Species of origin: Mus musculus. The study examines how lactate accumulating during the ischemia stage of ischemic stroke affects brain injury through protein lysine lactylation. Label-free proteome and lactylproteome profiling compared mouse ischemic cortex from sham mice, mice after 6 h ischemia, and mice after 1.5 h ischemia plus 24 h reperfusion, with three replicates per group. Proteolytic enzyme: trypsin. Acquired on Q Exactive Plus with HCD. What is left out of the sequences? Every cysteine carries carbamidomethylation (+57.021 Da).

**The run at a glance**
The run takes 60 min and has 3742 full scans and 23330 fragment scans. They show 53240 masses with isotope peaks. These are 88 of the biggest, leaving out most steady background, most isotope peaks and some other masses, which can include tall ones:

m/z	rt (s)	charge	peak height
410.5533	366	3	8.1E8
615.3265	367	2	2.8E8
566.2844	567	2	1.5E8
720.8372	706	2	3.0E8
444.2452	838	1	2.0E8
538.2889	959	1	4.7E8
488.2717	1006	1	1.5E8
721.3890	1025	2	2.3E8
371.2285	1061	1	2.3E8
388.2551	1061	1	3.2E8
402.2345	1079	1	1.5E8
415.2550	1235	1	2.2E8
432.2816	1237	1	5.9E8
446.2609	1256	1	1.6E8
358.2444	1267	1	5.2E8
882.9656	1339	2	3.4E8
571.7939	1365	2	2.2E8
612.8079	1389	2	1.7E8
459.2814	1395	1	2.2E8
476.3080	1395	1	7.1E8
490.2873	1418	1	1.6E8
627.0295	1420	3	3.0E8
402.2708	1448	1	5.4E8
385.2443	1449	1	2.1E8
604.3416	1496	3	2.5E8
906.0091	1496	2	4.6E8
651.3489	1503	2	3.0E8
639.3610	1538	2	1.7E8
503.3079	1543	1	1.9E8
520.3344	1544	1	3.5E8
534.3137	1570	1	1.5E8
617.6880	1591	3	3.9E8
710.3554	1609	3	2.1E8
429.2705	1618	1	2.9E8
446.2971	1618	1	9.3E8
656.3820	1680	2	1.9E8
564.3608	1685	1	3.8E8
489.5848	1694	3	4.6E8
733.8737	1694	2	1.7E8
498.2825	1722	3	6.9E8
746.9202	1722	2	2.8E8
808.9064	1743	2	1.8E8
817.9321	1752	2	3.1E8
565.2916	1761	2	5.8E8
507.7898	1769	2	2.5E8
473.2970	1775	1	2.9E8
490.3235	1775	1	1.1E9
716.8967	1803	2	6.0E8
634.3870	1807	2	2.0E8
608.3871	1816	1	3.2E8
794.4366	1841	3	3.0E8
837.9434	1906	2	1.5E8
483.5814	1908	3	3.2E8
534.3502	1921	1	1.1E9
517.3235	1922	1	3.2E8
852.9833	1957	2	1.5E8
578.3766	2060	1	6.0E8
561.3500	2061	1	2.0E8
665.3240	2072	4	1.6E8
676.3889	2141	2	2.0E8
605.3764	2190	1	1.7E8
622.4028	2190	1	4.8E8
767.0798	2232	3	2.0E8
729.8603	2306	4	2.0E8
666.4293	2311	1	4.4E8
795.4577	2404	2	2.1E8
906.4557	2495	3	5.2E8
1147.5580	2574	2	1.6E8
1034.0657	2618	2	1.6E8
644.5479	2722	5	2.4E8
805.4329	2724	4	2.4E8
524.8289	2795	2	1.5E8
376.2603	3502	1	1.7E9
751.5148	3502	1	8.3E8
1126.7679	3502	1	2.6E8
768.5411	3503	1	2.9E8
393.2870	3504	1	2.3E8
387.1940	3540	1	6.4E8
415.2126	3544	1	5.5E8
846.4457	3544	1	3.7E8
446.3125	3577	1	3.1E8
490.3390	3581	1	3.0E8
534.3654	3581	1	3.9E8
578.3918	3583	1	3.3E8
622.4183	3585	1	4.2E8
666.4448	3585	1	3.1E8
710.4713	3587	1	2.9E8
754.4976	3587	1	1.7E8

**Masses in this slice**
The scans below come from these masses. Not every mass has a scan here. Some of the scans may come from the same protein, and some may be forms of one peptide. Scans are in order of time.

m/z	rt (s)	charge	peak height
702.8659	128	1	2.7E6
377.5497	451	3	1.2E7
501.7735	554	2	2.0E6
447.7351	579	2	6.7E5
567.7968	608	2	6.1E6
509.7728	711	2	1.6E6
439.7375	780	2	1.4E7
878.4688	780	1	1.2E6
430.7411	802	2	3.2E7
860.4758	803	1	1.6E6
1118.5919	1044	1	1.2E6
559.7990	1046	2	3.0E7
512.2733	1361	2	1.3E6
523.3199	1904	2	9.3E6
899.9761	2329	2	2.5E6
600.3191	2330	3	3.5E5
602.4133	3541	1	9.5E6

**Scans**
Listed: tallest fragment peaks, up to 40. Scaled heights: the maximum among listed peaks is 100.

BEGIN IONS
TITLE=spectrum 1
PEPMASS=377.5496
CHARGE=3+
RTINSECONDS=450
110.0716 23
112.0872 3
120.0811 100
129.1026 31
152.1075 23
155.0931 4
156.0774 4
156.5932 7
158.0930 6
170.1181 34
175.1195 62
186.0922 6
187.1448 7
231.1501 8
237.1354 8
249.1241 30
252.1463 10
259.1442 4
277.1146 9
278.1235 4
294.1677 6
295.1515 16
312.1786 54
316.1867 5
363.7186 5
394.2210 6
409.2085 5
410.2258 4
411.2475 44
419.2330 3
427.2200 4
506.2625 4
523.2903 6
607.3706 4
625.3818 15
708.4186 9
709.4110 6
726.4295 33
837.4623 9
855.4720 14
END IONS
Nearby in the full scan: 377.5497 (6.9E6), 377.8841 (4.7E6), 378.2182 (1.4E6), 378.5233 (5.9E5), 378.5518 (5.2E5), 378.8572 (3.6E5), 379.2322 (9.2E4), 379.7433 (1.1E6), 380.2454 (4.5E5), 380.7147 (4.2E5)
Matched peaks:
- H immonium, 110.0716
- R-17 immonium, 112.0872
- F immonium, 120.0811
- y(2)^2, 156.5932
- y(1)-17, 158.0930
- y(1), 175.1195
- internal VH, 237.1354
- b(2)-17, 259.1442
- y(2)-18, 294.1677
- y(2)-17, 295.1515
- y(2), 312.1786
- internal TK[hydroxyisobutyryl], 316.1867
- y(5)^2, 363.7186
- y(3)-17, 394.2210
- y(3), 411.2475
- y(6)-18^2, 419.2330
- b(4), 506.2625
- y(4)-18, 607.3706
- y(4), 625.3818
- y(5)-18, 708.4186
- y(5), 726.4295
- y(6)-18, 837.4623
- y(6), 855.4720
Candidate peptides:
- KFETK[hydroxyisobutyryl]VHR: fairly confident, 90%
Protein: Synaptotagmin-1 (Syt1, P46096)

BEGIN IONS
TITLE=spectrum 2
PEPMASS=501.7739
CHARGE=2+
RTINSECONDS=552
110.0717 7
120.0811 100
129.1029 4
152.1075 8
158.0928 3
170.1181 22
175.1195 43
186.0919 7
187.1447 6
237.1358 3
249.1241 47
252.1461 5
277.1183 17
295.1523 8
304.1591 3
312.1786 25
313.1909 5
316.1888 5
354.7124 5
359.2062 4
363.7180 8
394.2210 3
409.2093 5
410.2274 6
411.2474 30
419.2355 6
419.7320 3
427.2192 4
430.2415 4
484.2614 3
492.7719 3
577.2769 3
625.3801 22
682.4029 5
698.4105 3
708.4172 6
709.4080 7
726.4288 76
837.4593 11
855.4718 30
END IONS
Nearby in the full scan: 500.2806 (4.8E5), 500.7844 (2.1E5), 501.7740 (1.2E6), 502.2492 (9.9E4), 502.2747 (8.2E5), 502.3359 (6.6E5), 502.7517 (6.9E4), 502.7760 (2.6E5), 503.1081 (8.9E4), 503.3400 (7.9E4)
Relative to scan 1, the neutral mass is about 128.09 Da lighter. Shared peaks include that scan's y(1), y(2), y(3), y(4), y(5), y(5)^2 and y(6).
Matched peaks:
- H immonium, 110.0717
- F immonium, 120.0811
- y(1)-17, 158.0928
- y(1), 175.1195
- internal VH, 237.1358
- a(2), 249.1241
- b(2), 277.1183
- y(2)-17, 295.1523
- y(2), 312.1786
- y(4)^2, 313.1909
- internal TK[hydroxyisobutyryl], 316.1888
- y(5)-18^2, 354.7124
- y(5)^2, 363.7180
- y(3)-17, 394.2210
- y(3), 411.2474
- y(6)-18^2, 419.2355
- precursor-18^2, 492.7719
- y(4), 625.3801
- y(5)-18, 708.4172
- y(5)-17, 709.4080
- y(5), 726.4288
- y(6)-18, 837.4593
- y(6), 855.4718
Candidate peptides:
- FETK[hydroxyisobutyryl]VHR: fairly confident, 90%
Protein: Synaptotagmin-1 (Syt1, P46096)

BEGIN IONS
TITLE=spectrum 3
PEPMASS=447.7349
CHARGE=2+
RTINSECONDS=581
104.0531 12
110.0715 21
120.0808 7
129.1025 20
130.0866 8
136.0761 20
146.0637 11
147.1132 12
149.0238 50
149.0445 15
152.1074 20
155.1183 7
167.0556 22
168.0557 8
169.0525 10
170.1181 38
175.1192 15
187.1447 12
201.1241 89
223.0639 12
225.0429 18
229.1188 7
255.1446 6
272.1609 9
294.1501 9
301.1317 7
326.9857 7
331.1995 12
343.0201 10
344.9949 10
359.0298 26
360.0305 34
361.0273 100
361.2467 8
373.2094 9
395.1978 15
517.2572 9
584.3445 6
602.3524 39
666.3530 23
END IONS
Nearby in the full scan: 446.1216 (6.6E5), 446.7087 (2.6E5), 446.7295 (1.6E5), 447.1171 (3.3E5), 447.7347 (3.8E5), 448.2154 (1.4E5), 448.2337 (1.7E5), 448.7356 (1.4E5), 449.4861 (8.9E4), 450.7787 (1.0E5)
Matched peaks:
- M immonium, 104.0531
- y(1)-18, 129.1025
- y(1)-17, 130.0866
- y(1), 147.1132
- a(2), 201.1241
- b(2), 229.1188
- y(2), 294.1501
- y(3)-64, 331.1995
- internal GK[hydroxyisobutyryl]T, 373.2094
- y(3), 395.1978
- y(5)-64, 602.3524
- y(5), 666.3530
Candidate peptides:
- DLGK[hydroxyisobutyryl]TM[Oxidation]K: leaning, 70%
Protein: Synaptotagmin-1 (Syt1, P46096), if the peptide is right

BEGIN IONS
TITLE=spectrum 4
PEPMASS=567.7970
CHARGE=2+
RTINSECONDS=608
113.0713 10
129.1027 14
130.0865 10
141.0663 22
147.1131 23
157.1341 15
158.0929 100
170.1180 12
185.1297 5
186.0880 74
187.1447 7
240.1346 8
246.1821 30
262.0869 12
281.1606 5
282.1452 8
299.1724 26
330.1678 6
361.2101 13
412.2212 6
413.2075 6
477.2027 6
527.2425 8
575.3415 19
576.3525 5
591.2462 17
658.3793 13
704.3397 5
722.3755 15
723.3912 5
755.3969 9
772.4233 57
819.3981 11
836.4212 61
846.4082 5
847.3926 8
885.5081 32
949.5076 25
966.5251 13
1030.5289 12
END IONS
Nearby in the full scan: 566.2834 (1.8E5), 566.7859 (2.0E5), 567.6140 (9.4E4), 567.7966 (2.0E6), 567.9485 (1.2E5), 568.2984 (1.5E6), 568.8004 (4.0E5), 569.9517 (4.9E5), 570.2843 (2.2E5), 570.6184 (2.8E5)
Matched peaks:
- y(1)-18, 129.1027
- y(1)-17, 130.0865
- y(1), 147.1131
- internal AI-28, 157.1341
- a(2), 158.0929
- internal AI, 185.1297
- b(2), 186.0880
- y(2), 246.1821
- internal NM[Oxidation], 262.0869
- b(3)-18, 281.1606
- b(3)-17, 282.1452
- b(3), 299.1724
- internal K[hydroxyisobutyryl]D, 330.1678
- y(3), 361.2101
- internal M[Oxidation]K[hydroxyisobutyryl]D, 477.2027
- y(4), 575.3415
- internal NM[Oxidation]K[hydroxyisobutyryl]D, 591.2462
- y(5)-64, 658.3793
- y(5), 722.3755
- y(6)-64, 772.4233
- y(6)-17, 819.3981
- y(6), 836.4212
- y(7)-64, 885.5081
- y(7), 949.5076
Candidate peptides:
- NAINM[Oxidation]K[hydroxyisobutyryl]DVK: fairly confident, 90%
Protein: Synaptotagmin-1 (Syt1, P46096)

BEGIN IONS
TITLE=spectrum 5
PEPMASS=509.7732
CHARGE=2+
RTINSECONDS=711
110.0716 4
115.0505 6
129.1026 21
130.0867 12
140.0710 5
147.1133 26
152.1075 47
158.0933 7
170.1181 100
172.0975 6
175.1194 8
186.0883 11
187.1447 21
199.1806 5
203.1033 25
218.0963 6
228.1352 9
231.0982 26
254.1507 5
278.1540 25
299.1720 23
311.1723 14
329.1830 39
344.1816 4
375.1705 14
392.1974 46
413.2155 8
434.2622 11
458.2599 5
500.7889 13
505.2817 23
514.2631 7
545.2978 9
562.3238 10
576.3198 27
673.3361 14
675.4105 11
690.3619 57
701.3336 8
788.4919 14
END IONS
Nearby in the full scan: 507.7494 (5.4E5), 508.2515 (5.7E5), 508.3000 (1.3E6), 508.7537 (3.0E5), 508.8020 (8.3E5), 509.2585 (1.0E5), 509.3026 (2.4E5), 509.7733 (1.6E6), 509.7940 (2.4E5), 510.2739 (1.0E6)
Matched peaks:
- b(2), 115.0505
- y(1)-18, 129.1026
- y(1)-17, 130.0867
- y(1), 147.1133
- internal NA-28, 158.0933
- internal NA, 186.0883
- internal IN, 228.1352
- y(2), 278.1540
- internal NAI, 299.1720
- b(3)-18, 311.1723
- b(3), 329.1830
- y(3)-17, 375.1705
- y(3), 392.1974
- internal NAIN, 413.2155
- y(4), 505.2817
- b(5), 514.2631
- y(5), 576.3198
- y(6)-17, 673.3361
- y(6), 690.3619
Candidate peptides:
- GGK[hydroxyisobutyryl]NAINMK: fairly confident, 90%
Protein: Synaptotagmin-1 (Syt1, P46096)

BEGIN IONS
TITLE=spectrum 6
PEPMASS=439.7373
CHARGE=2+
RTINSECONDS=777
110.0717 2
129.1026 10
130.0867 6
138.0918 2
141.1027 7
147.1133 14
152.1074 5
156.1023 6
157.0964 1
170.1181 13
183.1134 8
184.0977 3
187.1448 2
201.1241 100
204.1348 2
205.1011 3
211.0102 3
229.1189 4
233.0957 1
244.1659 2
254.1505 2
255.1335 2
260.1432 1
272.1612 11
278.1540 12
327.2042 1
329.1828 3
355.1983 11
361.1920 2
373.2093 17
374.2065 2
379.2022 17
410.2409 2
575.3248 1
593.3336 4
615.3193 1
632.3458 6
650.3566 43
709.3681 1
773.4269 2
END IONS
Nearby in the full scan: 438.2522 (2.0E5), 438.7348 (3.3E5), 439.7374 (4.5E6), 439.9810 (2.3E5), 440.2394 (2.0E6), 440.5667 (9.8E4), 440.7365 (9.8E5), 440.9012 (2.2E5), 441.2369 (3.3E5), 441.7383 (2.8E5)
Matched peaks:
- y(1)-18, 129.1026
- y(1)-17, 130.0867
- y(1), 147.1133
- a(2), 201.1241
- internal TM-28, 205.1011
- b(2), 229.1189
- internal TM, 233.0957
- internal GK[hydroxyisobutyryl]-28, 244.1659
- y(2)-18, 260.1432
- internal GK[hydroxyisobutyryl], 272.1612
- y(2), 278.1540
- internal GK[hydroxyisobutyryl]T-18, 355.1983
- y(3)-18, 361.1920
- internal GK[hydroxyisobutyryl]T, 373.2093
- y(3), 379.2022
- y(4)-18, 575.3248
- y(4), 593.3336
- y(5)-18, 632.3458
- y(5), 650.3566
Candidate peptides:
- DLGK[hydroxyisobutyryl]TMK: fairly confident, 90%
Protein: Synaptotagmin-1 (Syt1, P46096)

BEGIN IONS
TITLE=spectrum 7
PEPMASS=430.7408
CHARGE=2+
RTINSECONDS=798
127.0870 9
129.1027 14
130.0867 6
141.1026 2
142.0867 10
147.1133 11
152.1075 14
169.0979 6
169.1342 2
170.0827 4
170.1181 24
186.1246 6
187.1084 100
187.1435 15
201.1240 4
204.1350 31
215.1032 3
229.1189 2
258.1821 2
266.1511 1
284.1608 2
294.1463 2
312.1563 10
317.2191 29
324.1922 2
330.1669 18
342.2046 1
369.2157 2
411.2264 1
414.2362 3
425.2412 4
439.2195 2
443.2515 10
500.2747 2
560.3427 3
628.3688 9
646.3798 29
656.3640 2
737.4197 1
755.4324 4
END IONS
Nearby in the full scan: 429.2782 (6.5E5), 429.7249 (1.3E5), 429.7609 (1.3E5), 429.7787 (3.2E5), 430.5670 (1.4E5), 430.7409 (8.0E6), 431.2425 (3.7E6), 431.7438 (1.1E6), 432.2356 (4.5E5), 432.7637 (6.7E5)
Matched peaks:
- y(1)-18, 129.1027
- y(1)-17, 130.0867
- y(1), 147.1133
- y(2)-18, 186.1246
- a(2), 187.1084
- internal DL-28, 201.1240
- y(2), 204.1350
- b(2), 215.1032
- internal DL, 229.1189
- y(3), 317.2191
- internal K[hydroxyisobutyryl]D, 330.1669
- b(3)-18, 411.2264
- y(4)-18, 414.2362
- internal K[hydroxyisobutyryl]DL, 443.2515
- internal K[hydroxyisobutyryl]DLG, 500.2747
- y(5)-18, 628.3688
- y(5), 646.3798
Candidate peptides:
- DVK[hydroxyisobutyryl]DLGK: fairly confident, 90%
Protein: Synaptotagmin-1 (Syt1, P46096)

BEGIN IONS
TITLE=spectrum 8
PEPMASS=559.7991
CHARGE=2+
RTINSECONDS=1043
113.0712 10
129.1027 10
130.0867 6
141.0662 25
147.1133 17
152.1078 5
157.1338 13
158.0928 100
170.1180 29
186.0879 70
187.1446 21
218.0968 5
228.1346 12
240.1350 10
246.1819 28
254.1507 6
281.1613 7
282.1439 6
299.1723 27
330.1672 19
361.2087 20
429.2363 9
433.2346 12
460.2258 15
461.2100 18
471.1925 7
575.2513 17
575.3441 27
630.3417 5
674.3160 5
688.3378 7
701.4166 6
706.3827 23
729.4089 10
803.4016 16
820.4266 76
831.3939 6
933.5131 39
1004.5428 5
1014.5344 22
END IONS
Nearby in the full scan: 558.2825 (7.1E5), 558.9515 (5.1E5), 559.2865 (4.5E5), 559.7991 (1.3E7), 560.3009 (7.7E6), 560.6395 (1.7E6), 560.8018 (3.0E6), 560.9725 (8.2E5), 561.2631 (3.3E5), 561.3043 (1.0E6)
Against scan 4, the neutral mass is about 16.00 Da lighter. Recurring here: scan 4's b(2), b(3), y(1), y(2), y(3) and y(4). Shifted by that mass: scan 4's y(5) to 706.3827, y(6) to 820.4266, y(7) to 933.5131.
Matched peaks:
- y(1)-18, 129.1027
- y(1)-17, 130.0867
- y(1), 147.1133
- a(2), 158.0928
- b(2), 186.0879
- internal IN, 228.1346
- y(2), 246.1819
- b(3)-18, 281.1613
- b(3)-17, 282.1439
- b(3), 299.1723
- internal K[hydroxyisobutyryl]D, 330.1672
- y(3), 361.2087
- internal K[hydroxyisobutyryl]DV, 429.2363
- internal NMK[hydroxyisobutyryl], 460.2258
- internal MK[hydroxyisobutyryl]D, 461.2100
- internal NMK[hydroxyisobutyryl]D, 575.2513
- y(4), 575.3441
- y(5), 706.3827
- y(6)-17, 803.4016
- y(6), 820.4266
- y(7), 933.5131
- y(8), 1004.5428
Candidate peptides:
- NAINMK[hydroxyisobutyryl]DVK: fairly confident, 90%
Protein: Synaptotagmin-1 (Syt1, P46096)

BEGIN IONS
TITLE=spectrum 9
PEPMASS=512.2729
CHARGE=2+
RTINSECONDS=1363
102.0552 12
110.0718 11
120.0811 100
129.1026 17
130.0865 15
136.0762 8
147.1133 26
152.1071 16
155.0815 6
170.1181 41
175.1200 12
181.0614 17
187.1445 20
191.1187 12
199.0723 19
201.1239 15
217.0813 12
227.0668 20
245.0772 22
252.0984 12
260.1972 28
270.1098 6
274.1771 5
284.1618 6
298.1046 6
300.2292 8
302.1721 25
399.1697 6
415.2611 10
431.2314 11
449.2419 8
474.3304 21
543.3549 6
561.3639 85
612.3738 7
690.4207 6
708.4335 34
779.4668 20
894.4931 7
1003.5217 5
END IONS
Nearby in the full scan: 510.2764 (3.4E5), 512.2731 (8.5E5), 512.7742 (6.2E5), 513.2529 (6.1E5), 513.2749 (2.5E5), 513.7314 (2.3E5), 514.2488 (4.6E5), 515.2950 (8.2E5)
Matched peaks:
- a(1), 102.0552
- F immonium, 120.0811
- y(1)-18, 129.1026
- y(1)-17, 130.0865
- y(1), 147.1133
- a(2), 217.0813
- b(2)-18, 227.0668
- b(2), 245.0772
- y(2), 260.1972
- internal SK[hydroxyisobutyryl]-28, 274.1771
- internal SK[hydroxyisobutyryl]-18, 284.1618
- b(3)-18, 298.1046
- internal SK[hydroxyisobutyryl], 302.1721
- internal FSK[hydroxyisobutyryl]-18, 431.2314
- internal FSK[hydroxyisobutyryl], 449.2419
- y(3), 474.3304
- y(4)-18, 543.3549
- y(4), 561.3639
- y(5)-18, 690.4207
- y(5), 708.4335
- y(6), 779.4668
- y(7), 894.4931
Candidate peptides:
- EDAFSK[hydroxyisobutyryl]LK: fairly confident, 90%
Protein: Synaptotagmin-1 (Syt1, P46096)

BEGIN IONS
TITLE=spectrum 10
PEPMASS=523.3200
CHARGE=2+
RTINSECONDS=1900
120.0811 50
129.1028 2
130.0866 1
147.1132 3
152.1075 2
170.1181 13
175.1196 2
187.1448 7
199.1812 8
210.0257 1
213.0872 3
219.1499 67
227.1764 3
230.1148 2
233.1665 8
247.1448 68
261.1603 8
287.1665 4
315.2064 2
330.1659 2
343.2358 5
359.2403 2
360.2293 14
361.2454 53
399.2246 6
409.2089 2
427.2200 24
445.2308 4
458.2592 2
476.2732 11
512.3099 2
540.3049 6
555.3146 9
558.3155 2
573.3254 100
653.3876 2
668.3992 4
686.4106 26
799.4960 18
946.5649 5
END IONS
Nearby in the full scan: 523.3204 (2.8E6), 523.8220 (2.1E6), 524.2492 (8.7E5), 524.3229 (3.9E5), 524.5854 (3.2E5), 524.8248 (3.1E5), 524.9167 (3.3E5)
Matched peaks:
- F immonium, 120.0811
- y(1)-18, 129.1028
- y(1)-17, 130.0866
- y(1), 147.1132
- internal LL-28, 199.1812
- internal PD, 213.0872
- a(2), 219.1499
- internal LL, 227.1764
- internal FL-28, 233.1665
- b(2), 247.1448
- internal FL, 261.1603
- y(4)^2, 287.1665
- internal DK[hydroxyisobutyryl], 330.1659
- y(2)-18, 343.2358
- b(3), 360.2293
- y(2), 361.2454
- internal PDK[hydroxyisobutyryl], 427.2200
- y(3)-18, 458.2592
- y(3), 476.2732
- internal LPDK[hydroxyisobutyryl], 540.3049
- y(4)-18, 555.3146
- y(4), 573.3254
- y(5)-18, 668.3992
- y(5), 686.4106
- y(6), 799.4960
- y(7), 946.5649
Candidate peptides:
- VFLLPDK[hydroxyisobutyryl]K: fairly confident, 90%
Protein: Synaptotagmin-1 (Syt1, P46096) (or a close relative)

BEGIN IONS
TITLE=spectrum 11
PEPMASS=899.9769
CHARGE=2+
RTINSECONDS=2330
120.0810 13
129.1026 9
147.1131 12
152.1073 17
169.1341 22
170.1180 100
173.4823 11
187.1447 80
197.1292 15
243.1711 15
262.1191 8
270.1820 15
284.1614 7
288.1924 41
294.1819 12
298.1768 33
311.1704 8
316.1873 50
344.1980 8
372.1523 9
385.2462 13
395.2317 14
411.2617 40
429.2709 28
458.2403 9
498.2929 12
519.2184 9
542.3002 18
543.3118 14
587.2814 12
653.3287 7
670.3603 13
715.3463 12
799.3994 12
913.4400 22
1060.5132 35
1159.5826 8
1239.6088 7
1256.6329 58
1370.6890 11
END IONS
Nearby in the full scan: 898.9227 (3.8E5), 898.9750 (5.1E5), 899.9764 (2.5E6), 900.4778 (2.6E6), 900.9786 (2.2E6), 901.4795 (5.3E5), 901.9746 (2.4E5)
Matched peaks:
- F immonium, 120.0810
- y(1)-18, 129.1026
- y(1), 147.1131
- internal PV-28, 169.1341
- a(1), 187.1447
- internal PV, 197.1292
- internal FN, 262.1191
- a(2), 288.1924
- y(2), 294.1819
- b(2)-18, 298.1768
- internal NPV, 311.1704
- b(2), 316.1873
- internal PVF, 344.1980
- internal NEQ, 372.1523
- y(3), 395.2317
- b(3)-18, 411.2617
- b(3), 429.2709
- internal NPVF, 458.2403
- internal FNEQ, 519.2184
- y(4), 542.3002
- b(4), 543.3118
- internal PVFNE, 587.2814
- y(5)-17, 653.3287
- y(5), 670.3603
- internal PVFNEQ, 715.3463
- y(6), 799.3994
- y(7), 913.4400
- y(8), 1060.5132
- y(9), 1159.5826
- y(10)-17, 1239.6088
- y(10), 1256.6329
- y(11), 1370.6890
Candidate peptides:
- K[hydroxyisobutyryl]TLNPVFNEQFTFK: fairly confident, 90%
Protein: Synaptotagmin-1 (Syt1, P46096)

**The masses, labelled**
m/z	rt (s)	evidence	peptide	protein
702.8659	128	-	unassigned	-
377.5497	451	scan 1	KFETK[hydroxyisobutyryl]VHR	Syt1
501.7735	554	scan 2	FETK[hydroxyisobutyryl]VHR	Syt1
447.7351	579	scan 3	DLGK[hydroxyisobutyryl]TM[Oxidation]K (uncertain)	Syt1, if the peptide is right
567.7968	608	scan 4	NAINM[Oxidation]K[hydroxyisobutyryl]DVK	Syt1
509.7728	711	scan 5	GGK[hydroxyisobutyryl]NAINMK	Syt1
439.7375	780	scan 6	DLGK[hydroxyisobutyryl]TMK	Syt1
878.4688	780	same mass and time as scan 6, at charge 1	DLGK[hydroxyisobutyryl]TMK	Syt1
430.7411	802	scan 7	DVK[hydroxyisobutyryl]DLGK	Syt1
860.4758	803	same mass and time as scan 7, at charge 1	DVK[hydroxyisobutyryl]DLGK	Syt1
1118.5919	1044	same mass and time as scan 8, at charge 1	NAINMK[hydroxyisobutyryl]DVK	Syt1
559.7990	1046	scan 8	NAINMK[hydroxyisobutyryl]DVK	Syt1
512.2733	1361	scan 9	EDAFSK[hydroxyisobutyryl]LK	Syt1
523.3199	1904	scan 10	VFLLPDK[hydroxyisobutyryl]K	Syt1 (or a close relative)
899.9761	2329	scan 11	K[hydroxyisobutyryl]TLNPVFNEQFTFK	Syt1
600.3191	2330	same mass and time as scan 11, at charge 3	K[hydroxyisobutyryl]TLNPVFNEQFTFK	Syt1
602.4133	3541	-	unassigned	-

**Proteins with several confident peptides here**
- Scans 1, 2, 4, 5, 6, 7, 8, 9, 10 and 11: 9 peptides of Synaptotagmin-1 (Syt1, P46096). These scans cover residues 36-43, 96-114, 183-190 and 192-213 of its 421 residues. 1 of the peptides could also come from a close relative. Scan 3 may belong here too.